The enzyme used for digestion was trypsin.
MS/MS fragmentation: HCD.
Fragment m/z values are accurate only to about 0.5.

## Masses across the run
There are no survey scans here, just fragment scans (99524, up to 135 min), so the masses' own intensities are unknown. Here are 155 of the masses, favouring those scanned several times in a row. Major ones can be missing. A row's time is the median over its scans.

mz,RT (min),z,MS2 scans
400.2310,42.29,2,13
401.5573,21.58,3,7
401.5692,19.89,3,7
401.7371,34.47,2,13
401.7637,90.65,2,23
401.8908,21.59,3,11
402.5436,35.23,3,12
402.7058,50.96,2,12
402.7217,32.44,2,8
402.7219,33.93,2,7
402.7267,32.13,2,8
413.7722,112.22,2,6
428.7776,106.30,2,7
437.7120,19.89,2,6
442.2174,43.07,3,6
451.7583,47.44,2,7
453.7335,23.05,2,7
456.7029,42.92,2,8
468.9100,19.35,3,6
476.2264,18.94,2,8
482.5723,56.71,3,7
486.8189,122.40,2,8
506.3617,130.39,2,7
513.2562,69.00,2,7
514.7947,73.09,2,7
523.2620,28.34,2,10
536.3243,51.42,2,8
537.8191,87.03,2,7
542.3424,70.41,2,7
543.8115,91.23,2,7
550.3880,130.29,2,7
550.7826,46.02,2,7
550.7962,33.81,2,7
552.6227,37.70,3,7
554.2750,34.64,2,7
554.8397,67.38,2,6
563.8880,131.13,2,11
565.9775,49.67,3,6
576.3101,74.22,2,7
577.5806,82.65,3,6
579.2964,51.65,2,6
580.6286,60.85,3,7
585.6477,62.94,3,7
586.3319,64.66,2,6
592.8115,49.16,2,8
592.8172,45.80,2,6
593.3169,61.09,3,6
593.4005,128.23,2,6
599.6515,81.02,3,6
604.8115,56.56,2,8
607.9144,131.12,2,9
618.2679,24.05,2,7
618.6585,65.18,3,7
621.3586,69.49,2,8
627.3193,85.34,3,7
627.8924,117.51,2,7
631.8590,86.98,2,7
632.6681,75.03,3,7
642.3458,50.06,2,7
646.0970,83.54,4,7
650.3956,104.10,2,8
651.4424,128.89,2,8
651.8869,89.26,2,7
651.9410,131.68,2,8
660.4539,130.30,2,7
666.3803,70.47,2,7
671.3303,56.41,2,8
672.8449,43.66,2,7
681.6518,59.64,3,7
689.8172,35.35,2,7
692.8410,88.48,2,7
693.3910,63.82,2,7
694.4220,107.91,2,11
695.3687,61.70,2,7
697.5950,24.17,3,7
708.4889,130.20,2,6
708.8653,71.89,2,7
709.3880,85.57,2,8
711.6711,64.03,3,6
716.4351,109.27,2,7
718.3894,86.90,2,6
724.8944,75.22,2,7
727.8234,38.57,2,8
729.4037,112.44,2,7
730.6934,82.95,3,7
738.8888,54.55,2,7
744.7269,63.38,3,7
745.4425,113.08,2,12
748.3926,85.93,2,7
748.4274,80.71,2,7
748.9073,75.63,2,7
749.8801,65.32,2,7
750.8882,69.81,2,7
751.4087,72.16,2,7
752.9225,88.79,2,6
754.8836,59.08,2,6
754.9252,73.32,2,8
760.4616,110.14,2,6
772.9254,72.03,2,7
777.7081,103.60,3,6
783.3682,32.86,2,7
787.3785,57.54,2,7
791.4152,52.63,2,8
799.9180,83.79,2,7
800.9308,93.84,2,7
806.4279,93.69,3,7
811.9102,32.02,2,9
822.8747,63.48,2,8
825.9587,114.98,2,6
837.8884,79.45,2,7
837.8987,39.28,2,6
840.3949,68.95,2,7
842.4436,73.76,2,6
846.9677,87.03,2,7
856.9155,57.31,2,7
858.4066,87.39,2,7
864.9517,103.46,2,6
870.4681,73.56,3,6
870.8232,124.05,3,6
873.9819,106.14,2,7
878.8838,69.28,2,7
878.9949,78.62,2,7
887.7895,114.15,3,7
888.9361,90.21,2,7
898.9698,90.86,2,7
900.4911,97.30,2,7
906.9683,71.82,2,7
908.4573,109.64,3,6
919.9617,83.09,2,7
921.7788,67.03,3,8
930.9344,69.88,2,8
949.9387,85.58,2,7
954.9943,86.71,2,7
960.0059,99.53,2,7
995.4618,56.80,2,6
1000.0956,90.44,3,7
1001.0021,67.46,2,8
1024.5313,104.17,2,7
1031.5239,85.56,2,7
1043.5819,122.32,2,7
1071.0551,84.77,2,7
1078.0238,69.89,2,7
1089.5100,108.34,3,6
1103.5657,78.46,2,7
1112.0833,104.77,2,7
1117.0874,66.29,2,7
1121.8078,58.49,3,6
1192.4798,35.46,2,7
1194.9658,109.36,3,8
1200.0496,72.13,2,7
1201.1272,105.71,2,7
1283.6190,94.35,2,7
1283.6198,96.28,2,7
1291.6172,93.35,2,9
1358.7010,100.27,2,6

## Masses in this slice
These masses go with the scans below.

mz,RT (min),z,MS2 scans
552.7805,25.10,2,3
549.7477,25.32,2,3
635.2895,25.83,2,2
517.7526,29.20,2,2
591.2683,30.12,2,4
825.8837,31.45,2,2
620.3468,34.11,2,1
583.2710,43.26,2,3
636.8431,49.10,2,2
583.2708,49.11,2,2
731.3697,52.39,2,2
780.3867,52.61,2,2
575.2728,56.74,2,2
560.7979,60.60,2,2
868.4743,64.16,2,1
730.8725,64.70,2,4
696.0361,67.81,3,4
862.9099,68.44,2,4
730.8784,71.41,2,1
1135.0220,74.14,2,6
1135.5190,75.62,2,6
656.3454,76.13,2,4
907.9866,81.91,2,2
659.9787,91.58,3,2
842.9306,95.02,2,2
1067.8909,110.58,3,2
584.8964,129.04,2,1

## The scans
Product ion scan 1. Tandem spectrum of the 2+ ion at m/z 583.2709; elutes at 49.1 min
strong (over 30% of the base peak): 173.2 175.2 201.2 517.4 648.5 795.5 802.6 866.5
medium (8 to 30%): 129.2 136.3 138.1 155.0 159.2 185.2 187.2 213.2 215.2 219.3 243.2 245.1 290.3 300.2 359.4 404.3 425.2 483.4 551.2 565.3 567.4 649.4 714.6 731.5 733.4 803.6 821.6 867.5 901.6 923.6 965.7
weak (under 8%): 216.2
Match: AEVAM[Oxidation]MLNDR (0.90); alternatively AEVAMM[Oxidation]LNDR (0.05)
Too few site-determining ions to place the modification firmly.
Assignments for the first candidate: 173.2 is a2, 175.2 is y1, 201.2 is b2, 290.3 is y2, 300.2 is b3, 404.3 is y3, 483.4 is y8++, 517.4 is y4, 648.5 is y5, 795.5 is y6, 866.5 is y7, 867.5 is y7 iso1, 965.7 is y8

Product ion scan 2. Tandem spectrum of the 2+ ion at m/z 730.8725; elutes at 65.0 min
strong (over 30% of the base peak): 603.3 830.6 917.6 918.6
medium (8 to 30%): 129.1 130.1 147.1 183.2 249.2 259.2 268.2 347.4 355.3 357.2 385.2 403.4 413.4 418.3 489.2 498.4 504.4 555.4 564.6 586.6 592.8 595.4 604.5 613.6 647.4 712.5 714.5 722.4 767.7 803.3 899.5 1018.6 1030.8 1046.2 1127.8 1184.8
Match: EFGPLSVQNAAEAK (0.99)
Assignments: 129.1 is y1-H2O, 147.1 is y1, 249.2 is a2, 259.2 is b2-H2O, 347.4 is y3, 403.4 is a4, 413.4 is b4-H2O, 418.3 is y4, 489.2 is y5, 564.6 is y11++, 603.3 is y6, 604.5 is y6 iso1, 613.6 is b6-H2O, 712.5 is b7-H2O, 714.5 is y7-NH3, 830.6 is y8, 899.5 is y9-H2O, 917.6 is y9, 918.6 is y9 iso1, 1030.8 is y10, 1127.8 is y11, 1184.8 is y12

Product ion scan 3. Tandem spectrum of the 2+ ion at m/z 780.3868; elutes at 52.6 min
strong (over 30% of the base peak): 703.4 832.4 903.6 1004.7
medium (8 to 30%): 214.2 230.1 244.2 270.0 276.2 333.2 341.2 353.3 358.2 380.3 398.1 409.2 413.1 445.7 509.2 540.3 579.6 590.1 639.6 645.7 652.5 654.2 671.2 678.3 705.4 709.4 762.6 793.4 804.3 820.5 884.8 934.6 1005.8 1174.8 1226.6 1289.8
Match: VNGDAVTAEQLESAR (0.99)
Assignments: 214.2 is b2, 333.2 is y3, 358.2 is a4, 645.7 is y12++, 703.4 is y6, 832.4 is y7, 903.6 is y8, 1004.7 is y9, 1005.8 is y9 iso1, 1174.8 is y11, 1289.8 is y12

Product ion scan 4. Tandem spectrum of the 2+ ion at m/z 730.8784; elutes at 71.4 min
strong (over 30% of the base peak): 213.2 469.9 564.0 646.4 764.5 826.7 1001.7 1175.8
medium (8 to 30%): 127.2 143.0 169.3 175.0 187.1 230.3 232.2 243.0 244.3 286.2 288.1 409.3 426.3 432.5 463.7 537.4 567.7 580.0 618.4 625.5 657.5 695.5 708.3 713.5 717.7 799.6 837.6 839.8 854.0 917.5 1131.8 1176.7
Match: VWSSGQVIATAEGR (0.90)
Assignments: 175.0 is y1, 232.2 is y2, 286.2 is b2, 432.5 is y4 or a4, 717.7 is y7, 799.6 is y8-NH3, 1001.7 is y10, 1175.8 is y12, 1176.7 is y12 iso1

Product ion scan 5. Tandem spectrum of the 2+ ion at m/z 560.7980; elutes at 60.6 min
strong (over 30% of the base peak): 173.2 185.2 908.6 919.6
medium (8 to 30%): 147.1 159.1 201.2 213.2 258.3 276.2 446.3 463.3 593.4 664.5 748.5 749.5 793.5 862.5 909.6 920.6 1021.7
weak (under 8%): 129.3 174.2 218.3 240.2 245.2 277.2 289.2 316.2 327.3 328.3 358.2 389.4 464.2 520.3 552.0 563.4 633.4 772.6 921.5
Match: VIDEAFGIEK (0.99)
Assignments: 129.3 is y1-H2O, 147.1 is y1, 185.2 is a2, 213.2 is b2, 258.3 is y2-H2O, 276.2 is y2, 328.3 is b3, 389.4 is y3, 446.3 is y4, 552.0 is p-H2O++, 593.4 is y5, 664.5 is y6, 793.5 is y7, 908.6 is y8, 909.6 is y8 iso1, 1021.7 is y9

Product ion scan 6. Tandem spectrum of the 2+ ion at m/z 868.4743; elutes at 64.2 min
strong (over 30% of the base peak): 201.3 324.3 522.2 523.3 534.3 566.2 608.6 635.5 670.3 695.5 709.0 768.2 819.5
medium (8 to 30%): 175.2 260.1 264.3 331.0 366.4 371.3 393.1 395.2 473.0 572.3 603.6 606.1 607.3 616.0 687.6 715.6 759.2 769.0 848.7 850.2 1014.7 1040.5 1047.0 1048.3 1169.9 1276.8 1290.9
Match: SLPPGNGPVQISAEQIK via the M+1 peak (0.35)
Assignments: 201.3 is b2, 260.1 is y2, 371.3 is y3-NH3, 395.2 is b4, 566.2 is b6, 606.1 is b7-NH3, 768.2 is y15++, 819.5 is b9

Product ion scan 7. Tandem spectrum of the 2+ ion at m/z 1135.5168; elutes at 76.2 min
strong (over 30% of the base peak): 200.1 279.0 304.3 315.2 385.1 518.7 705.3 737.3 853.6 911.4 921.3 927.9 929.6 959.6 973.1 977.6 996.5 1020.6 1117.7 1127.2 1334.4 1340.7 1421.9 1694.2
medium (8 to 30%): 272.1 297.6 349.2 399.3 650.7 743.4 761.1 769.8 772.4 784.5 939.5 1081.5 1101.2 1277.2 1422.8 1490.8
Match: YTIAQANSPLNEDN[Deamidated]TFADER (0.20); alternatively PEPYYGTHAM[Oxidation]VRFDTAEGGR (0.05)
Assignments for the first candidate: 304.3 is y2, 853.6 is y7, 929.6 is b9-NH3, 1421.9 is y12, 1422.8 is y12 iso1, 1490.8 is y13-H2O, 1694.2 is y15

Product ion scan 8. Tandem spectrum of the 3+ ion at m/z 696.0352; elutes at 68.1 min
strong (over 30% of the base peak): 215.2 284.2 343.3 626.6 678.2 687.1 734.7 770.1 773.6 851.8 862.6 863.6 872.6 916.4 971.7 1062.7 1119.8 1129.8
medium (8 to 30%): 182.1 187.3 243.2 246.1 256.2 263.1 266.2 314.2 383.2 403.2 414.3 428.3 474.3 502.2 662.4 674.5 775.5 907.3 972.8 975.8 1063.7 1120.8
Match: AAIEYAIANDRDSVTLVHK (0.90)
Assignments: 256.2 is b3, 266.2 is y2-H2O, 284.2 is y2, 383.2 is y3, 678.2 is y12++, 734.7 is y13++, 770.1 is y14++, 775.5 is a8, 851.8 is y15++, 916.4 is y16++

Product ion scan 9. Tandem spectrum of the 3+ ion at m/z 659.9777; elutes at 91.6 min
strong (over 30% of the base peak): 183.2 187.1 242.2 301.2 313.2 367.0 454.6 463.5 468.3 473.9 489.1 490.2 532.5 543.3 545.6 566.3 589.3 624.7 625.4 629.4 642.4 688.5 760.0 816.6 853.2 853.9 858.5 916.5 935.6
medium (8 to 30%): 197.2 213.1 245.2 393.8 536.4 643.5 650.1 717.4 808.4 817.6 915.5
Match: no peptide assigned

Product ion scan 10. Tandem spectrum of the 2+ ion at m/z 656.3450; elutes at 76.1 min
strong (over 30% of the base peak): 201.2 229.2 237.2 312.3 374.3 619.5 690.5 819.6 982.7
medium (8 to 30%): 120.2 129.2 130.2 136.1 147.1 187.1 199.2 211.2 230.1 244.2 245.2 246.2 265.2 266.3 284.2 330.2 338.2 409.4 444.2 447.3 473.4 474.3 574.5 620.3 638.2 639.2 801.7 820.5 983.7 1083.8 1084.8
Match: DLTYEAPLYVK (0.99)
Assignments: 129.2 is y1-H2O, 130.2 is y1-NH3, 136.1 is Imm-Y, 147.1 is y1, 201.2 is a2, 211.2 is b2-H2O, 229.2 is b2, 246.2 is y2, 312.3 is b3-H2O, 330.2 is b3, 409.4 is y3, 619.5 is y5, 690.5 is y6, 819.6 is y7, 820.5 is y7 iso1, 982.7 is y8, 983.7 is y8 iso1, 1083.8 is y9

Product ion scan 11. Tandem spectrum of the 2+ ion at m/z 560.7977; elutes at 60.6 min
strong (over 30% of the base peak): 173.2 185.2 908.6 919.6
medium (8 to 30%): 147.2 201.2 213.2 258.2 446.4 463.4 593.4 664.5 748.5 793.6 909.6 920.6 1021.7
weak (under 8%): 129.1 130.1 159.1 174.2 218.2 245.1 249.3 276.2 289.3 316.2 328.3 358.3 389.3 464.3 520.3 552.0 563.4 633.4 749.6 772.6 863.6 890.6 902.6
Same precursor as scan 5 and at about the same time. Shared peaks include that scan's y2, y3, y4, y5, y6, y7, y8 and y9.
Match: VIDEAFGIEK (0.99)
Assignments: 129.1 is y1-H2O, 130.1 is y1-NH3, 147.2 is y1, 185.2 is a2, 213.2 is b2, 258.2 is y2-H2O, 276.2 is y2, 328.3 is b3, 389.3 is y3, 446.4 is y4, 552.0 is p-H2O++, 593.4 is y5, 664.5 is y6, 793.6 is y7, 890.6 is y8-H2O, 908.6 is y8, 909.6 is y8 iso1, 1021.7 is y9

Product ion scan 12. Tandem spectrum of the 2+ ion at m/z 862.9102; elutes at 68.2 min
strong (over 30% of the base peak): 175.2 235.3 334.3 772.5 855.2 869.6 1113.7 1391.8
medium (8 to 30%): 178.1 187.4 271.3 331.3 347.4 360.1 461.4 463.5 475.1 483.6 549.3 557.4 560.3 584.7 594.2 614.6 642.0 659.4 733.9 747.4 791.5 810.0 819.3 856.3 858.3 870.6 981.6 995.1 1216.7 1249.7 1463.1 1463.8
Match: VYAYDDEPLVVNGDR (0.99)
Assignments: 175.2 is y1, 235.3 is a2, 334.3 is b3, 347.4 is y3, 461.4 is y4, 557.4 is y10++, 560.3 is y5, 594.2 is b5-H2O, 659.4 is y6, 772.5 is y7, 869.6 is y8, 870.6 is y8 iso1, 981.6 is y9-NH3, 1113.7 is y10, 1391.8 is y12

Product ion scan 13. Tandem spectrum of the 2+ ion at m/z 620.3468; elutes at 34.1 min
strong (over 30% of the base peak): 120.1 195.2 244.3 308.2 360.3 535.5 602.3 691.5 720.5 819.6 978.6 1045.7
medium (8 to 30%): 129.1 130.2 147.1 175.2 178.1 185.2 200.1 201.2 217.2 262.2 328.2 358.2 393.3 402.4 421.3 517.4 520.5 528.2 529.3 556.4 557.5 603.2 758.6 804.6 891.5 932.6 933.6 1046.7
Match: IGHIVYGAANPK (0.99)
Assignments: 129.1 is y1-H2O, 147.1 is y1, 244.3 is y2, 308.2 is b3, 358.2 is y3, 393.3 is a4, 421.3 is b4, 520.5 is b5, 535.5 is y10++, 557.5 is y6, 720.5 is y7, 819.6 is y8, 932.6 is y9, 933.6 is y9 iso1, 978.6 is b10-H2O

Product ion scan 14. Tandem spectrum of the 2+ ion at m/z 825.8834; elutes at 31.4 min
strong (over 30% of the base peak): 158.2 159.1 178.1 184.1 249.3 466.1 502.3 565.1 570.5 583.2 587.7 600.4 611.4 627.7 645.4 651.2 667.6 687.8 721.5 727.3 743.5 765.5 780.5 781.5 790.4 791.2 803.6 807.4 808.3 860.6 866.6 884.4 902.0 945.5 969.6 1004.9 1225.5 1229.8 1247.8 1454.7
Match: FEAGEEKNDAALNDK (0.60)
Assignments: 249.3 is a2, 687.8 is y13++, 791.2 is b7, 860.6 is y8

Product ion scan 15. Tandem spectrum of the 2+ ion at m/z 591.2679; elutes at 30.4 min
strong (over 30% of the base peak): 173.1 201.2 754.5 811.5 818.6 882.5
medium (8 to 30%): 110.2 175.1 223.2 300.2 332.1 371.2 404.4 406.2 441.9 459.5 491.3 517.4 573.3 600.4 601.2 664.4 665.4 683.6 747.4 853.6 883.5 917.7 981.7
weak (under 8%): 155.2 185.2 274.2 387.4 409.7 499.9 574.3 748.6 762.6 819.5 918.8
Compared with scan 1, this peptide measures about 15.99 Da heavier. Recurring here: scan 1's b2, b3, y1, y3 and y4. Shifted by that mass, divided by the ion's charge: scan 1's y5 to 664.4, y6 to 811.5, y7 to 882.5, y8 to 981.7, y8++ to 491.3.
Match: AEVAM[Oxidation]M[Oxidation]LNDR (0.99)
Assignments: 173.1 is a2, 175.1 is y1, 201.2 is b2, 300.2 is b3, 371.2 is b4, 387.4 is y3-NH3, 404.4 is y3, 406.2 is y6++, 441.9 is y7++, 491.3 is y8++, 517.4 is y4, 664.4 is y5, 665.4 is b6, 811.5 is y6, 882.5 is y7, 883.5 is y7 iso1, 981.7 is y8

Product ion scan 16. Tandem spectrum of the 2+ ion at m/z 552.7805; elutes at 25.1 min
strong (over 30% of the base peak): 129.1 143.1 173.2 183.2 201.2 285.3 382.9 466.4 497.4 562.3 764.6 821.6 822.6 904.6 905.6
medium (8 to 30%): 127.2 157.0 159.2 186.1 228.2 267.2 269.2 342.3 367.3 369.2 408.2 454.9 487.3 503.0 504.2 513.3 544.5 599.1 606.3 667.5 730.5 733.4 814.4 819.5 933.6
Match: no confident match

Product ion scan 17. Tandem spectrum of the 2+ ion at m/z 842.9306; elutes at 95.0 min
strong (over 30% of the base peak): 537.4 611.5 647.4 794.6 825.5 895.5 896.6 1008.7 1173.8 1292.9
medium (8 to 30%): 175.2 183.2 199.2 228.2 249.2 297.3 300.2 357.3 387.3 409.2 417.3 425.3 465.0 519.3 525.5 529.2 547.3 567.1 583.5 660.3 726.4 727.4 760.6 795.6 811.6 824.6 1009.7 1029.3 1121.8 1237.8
Match: SGTFGNLLTGTVQFDK (0.90)
Assignments: 228.2 is b3-H2O, 409.2 is y3, 519.3 is y4-H2O, 537.4 is y4, 547.3 is b6-NH3, 660.3 is b7-NH3, 794.6 is y7, 795.6 is y7 iso1, 895.5 is y8, 896.6 is y8 iso1, 1008.7 is y9, 1009.7 is y9 iso1, 1121.8 is y10, 1292.9 is y12

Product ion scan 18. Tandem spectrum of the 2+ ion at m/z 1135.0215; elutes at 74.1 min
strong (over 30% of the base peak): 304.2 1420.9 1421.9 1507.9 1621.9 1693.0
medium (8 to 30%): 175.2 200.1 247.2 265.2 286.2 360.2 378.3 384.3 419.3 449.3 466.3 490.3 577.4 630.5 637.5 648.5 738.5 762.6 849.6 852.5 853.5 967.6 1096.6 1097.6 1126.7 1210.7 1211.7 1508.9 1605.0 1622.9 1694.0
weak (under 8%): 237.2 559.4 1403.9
Match: YTIAQANSPLNEDNTFADER (0.99)
Assignments: 175.2 is y1, 237.2 is a2, 247.2 is b2-H2O, 265.2 is b2, 286.2 is y2-H2O, 304.2 is y2, 360.2 is b3-H2O, 378.3 is b3, 419.3 is y3, 449.3 is b4, 490.3 is y4, 559.4 is b5-H2O, 577.4 is b5, 630.5 is b6-H2O, 637.5 is y5, 648.5 is b6, 738.5 is y6, 762.6 is b7, 849.6 is b8, 852.5 is y7, 853.5 is y7 iso1, 967.6 is y8, 1096.6 is y9, 1097.6 is y9 iso1, 1210.7 is y10, 1211.7 is y10 iso1, 1403.9 is y12-NH3, 1420.9 is y12, 1421.9 is y12 iso1, 1507.9 is y13, 1508.9 is y13 iso1, 1605.0 is a15, 1621.9 is y14, 1622.9 is y14 iso1, 1693.0 is y15, 1694.0 is y15 iso1

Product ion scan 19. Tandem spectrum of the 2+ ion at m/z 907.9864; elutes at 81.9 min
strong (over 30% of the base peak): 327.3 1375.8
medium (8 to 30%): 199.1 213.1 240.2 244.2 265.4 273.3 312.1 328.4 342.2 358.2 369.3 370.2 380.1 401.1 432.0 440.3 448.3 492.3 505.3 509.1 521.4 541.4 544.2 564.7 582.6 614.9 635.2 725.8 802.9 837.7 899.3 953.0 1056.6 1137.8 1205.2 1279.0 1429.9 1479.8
Match: VVQLPETLSNPEVYAR (0.90)
Assignments: 199.1 is b2, 327.3 is b3, 440.3 is b4, 899.3 is p-H2O++, 1279.0 is y11, 1375.8 is y12

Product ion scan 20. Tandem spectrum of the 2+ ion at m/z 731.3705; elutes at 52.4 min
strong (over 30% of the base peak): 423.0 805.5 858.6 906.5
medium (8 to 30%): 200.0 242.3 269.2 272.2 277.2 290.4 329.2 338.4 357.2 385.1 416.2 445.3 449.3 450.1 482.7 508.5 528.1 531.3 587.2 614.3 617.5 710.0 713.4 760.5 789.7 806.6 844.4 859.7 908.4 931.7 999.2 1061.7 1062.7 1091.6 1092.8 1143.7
Match: ALGEGQTPAEYAVR (0.75)
Assignments: 242.3 is b3, 508.5 is y4, 805.5 is y7, 806.6 is y7 iso1, 906.5 is y8, 1091.6 is y10, 1092.8 is y10 iso1

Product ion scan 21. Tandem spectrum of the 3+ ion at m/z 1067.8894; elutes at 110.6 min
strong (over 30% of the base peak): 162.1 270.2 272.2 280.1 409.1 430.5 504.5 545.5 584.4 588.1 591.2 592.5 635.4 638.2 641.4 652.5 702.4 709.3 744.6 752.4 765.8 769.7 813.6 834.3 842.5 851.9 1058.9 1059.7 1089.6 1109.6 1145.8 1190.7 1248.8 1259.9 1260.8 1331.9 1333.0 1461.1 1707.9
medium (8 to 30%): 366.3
Match: IVILPHQDLC[Carbamidomethyl]PDGAVLEAN[Deamidated]SGETILDAALR (0.45); alternatively IVILPHQ[Deamidated]DLC[Carbamidomethyl]PDGAVLEANSGETILDAALR (0.20); alternatively IVILPHQDLC[Carbamidomethyl]PDGAVLEANSGETILDAALR via the M+1 peak (0.05)
Assignments for the first candidate: 430.5 is y4, 545.5 is y5, 765.8 is b14++, 1058.9 is y10, 1145.8 is y11, 1260.8 is y12, 1331.9 is y13, 1333.0 is y13 iso1

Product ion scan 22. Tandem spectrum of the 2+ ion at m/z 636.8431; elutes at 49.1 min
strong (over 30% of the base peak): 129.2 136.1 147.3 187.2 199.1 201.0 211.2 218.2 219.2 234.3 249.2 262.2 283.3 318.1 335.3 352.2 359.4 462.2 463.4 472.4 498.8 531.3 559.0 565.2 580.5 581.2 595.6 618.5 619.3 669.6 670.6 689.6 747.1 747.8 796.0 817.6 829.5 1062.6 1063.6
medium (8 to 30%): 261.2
Match: LPTGSGANISIDK (0.99)
Assignments: 129.2 is y1-H2O, 147.3 is y1, 211.2 is b2, 262.2 is y2, 462.2 is y4, 580.5 is y12++, 689.6 is y6, 817.6 is y8, 1062.6 is y11, 1063.6 is y11 iso1

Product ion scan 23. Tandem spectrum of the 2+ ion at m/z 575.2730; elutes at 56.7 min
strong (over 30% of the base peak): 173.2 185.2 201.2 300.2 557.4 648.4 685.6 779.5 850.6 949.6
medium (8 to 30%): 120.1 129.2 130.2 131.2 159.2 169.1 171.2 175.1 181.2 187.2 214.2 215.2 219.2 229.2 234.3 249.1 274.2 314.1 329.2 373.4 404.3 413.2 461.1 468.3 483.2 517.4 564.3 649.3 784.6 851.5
Relative to scan 1, the neutral mass is about 16.00 Da lighter. The peaks in common include that scan's b2, b3, y1, y3, y4 and y5. Shifted by that mass: that scan's y6 to 779.5, y7 to 850.6, y8 to 949.6.
Match: AEVAMMLNDR (0.99)
Assignments: 173.2 is a2, 175.1 is y1, 201.2 is b2, 300.2 is b3, 404.3 is y3, 517.4 is y4, 648.4 is y5, 649.3 is y5 iso1, 779.5 is y6, 850.6 is y7, 851.5 is y7 iso1, 949.6 is y8

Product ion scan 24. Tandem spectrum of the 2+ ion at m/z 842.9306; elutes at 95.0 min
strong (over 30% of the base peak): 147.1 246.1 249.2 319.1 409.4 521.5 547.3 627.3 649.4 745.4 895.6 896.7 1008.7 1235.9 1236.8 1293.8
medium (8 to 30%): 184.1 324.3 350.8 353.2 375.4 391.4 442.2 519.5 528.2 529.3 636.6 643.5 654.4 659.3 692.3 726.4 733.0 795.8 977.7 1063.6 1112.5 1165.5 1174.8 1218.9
Same precursor as scan 17 and at about the same time. Shared peaks include that scan's y3, y8 and y9.
Match: SGTFGNLLTGTVQFDK (0.90)
Assignments: 147.1 is y1, 246.1 is b3, 375.4 is b4-H2O, 391.4 is y3-H2O, 409.4 is y3, 519.5 is y4-H2O, 547.3 is b6-NH3, 636.6 is y5, 649.4 is a7, 659.3 is b7-H2O, 895.6 is y8, 1008.7 is y9, 1218.9 is y11-NH3, 1235.9 is y11

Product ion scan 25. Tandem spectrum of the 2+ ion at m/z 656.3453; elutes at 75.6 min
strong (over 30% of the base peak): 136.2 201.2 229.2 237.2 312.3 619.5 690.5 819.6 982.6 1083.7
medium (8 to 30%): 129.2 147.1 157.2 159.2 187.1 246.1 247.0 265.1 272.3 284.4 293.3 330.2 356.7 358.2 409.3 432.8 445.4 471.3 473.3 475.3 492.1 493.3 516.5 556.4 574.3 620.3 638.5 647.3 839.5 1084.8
Same precursor as scan 10. Shared peaks include that scan's b3, y1, y3, y5, y6, y7, y8 and y9.
Match: DLTYEAPLYVK (0.99)
Assignments: 129.2 is y1-H2O, 136.2 is Imm-Y, 147.1 is y1, 201.2 is a2, 229.2 is b2, 312.3 is b3-H2O, 330.2 is b3, 409.3 is y3, 475.3 is b4-H2O, 492.1 is y8++, 493.3 is b4, 619.5 is y5, 620.3 is y5 iso1, 647.3 is p-H2O++, 690.5 is y6, 819.6 is y7, 982.6 is y8, 1083.7 is y9, 1084.8 is y9 iso1

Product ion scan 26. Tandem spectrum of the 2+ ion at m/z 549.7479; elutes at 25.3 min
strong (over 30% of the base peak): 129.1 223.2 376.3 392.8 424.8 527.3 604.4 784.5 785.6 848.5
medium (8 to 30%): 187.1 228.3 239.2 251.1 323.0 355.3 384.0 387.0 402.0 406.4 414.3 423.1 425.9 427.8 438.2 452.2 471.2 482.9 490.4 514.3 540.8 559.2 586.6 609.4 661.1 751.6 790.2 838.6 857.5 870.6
Match: SYPM[Oxidation]NEVSR (0.98)
Assignments: 223.2 is a2, 251.1 is b2, 376.3 is y6++, 424.8 is y7++, 490.4 is y4, 540.8 is p-H2O++, 604.4 is y5, 609.4 is b5, 848.5 is y7

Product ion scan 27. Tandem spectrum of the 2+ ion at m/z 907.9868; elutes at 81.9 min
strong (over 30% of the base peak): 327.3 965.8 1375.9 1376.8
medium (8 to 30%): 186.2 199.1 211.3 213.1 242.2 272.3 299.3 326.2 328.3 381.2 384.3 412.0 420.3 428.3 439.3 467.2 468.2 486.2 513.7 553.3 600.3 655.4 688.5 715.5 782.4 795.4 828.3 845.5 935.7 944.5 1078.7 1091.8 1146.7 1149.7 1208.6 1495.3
The same precursor as scan 19 and at about the same time. Recurring here: scan 19's b2, b3 and y12.
Match: VVQLPETLSNPEVYAR (0.90)
Assignments: 199.1 is b2, 299.3 is a3, 327.3 is b3, 688.5 is y12++, 935.7 is y8, 1149.7 is y10, 1375.9 is y12, 1376.8 is y12 iso1

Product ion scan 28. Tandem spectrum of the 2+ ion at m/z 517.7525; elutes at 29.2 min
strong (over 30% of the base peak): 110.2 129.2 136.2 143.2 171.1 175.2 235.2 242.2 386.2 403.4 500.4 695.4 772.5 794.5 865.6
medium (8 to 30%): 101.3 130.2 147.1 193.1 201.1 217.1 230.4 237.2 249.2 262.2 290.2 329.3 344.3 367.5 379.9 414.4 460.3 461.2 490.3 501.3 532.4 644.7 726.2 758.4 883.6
Match: LYHMVEDK (0.99)
Assignments: 110.2 is Imm-H, 129.2 is y1-H2O, 136.2 is Imm-Y, 147.1 is y1, 249.2 is a2, 262.2 is y2, 379.9 is y6++, 386.2 is a3, 414.4 is b3, 461.2 is y7++, 490.3 is y4, 758.4 is y6

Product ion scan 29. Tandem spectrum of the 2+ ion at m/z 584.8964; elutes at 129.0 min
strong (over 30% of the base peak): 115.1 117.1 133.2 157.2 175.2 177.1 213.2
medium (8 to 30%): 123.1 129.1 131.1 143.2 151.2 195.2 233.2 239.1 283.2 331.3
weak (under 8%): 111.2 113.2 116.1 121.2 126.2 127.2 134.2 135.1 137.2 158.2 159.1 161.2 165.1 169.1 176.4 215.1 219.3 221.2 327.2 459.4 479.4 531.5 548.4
Match: no confident match

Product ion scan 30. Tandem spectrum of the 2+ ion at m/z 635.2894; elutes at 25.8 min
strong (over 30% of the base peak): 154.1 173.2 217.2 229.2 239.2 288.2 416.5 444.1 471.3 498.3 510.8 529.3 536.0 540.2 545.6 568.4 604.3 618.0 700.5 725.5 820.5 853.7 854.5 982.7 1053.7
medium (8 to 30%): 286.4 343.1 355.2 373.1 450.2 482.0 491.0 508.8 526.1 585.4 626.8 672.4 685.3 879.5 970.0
Match: SEAEQNSYSVR (0.90)
Assignments: 217.2 is b2, 288.2 is b3, 725.5 is y6, 853.7 is y7, 982.7 is y8, 1053.7 is y9

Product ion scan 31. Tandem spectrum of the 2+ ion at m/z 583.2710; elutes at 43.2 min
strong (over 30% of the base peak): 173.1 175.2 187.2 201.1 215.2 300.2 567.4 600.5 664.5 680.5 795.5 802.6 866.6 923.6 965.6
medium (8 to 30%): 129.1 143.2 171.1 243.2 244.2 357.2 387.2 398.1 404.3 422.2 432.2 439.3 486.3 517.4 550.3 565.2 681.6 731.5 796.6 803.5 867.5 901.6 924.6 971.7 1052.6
The same precursor as scan 1, but 6 min earlier. A modification may sit on another residue here, which would move the fragments between the two sites. Recurring here: scan 1's b2, b3, y1, y3, y4, y6, y7 and y8.
Match: AEVAMM[Oxidation]LNDR (0.90); alternatively AEVAM[Oxidation]MLNDR (0.05)
Too few site-determining ions to place the modification firmly.
Assignments for the first candidate: 173.1 is a2, 175.2 is y1, 201.1 is b2, 300.2 is b3, 387.2 is y3-NH3, 398.1 is y6++, 404.3 is y3, 517.4 is y4, 664.5 is y5, 795.5 is y6, 796.6 is y6 iso1, 866.6 is y7, 867.5 is y7 iso1, 965.6 is y8

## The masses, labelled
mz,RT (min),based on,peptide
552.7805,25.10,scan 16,unknown
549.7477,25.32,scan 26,SYPM[Oxidation]NEVSR
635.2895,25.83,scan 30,SEAEQNSYSVR
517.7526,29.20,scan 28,LYHMVEDK
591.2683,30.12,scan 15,AEVAM[Oxidation]M[Oxidation]LNDR
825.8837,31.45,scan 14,FEAGEEKNDAALNDK (uncertain)
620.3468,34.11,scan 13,IGHIVYGAANPK
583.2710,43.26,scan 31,AEVAMM[Oxidation]LNDR (site uncertain)
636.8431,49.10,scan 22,LPTGSGANISIDK
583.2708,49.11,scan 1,AEVAM[Oxidation]MLNDR (site uncertain)
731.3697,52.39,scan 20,ALGEGQTPAEYAVR (uncertain)
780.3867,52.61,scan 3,VNGDAVTAEQLESAR
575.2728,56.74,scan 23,AEVAMMLNDR
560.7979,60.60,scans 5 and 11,VIDEAFGIEK
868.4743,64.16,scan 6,SLPPGNGPVQISAEQIK via the M+1 peak (only a guess)
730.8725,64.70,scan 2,EFGPLSVQNAAEAK
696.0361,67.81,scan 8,AAIEYAIANDRDSVTLVHK
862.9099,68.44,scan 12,VYAYDDEPLVVNGDR
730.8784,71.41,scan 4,VWSSGQVIATAEGR
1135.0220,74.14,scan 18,YTIAQANSPLNEDNTFADER
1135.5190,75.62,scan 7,YTIAQANSPLNEDN[Deamidated]TFADER (only a guess)
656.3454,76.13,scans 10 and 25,DLTYEAPLYVK
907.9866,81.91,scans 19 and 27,VVQLPETLSNPEVYAR
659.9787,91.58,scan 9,unknown
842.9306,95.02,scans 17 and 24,SGTFGNLLTGTVQFDK
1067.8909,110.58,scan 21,IVILPHQDLC[Carbamidomethyl]PDGAVLEAN[Deamidated]SGETILDAALR (only a guess)
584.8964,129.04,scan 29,unknown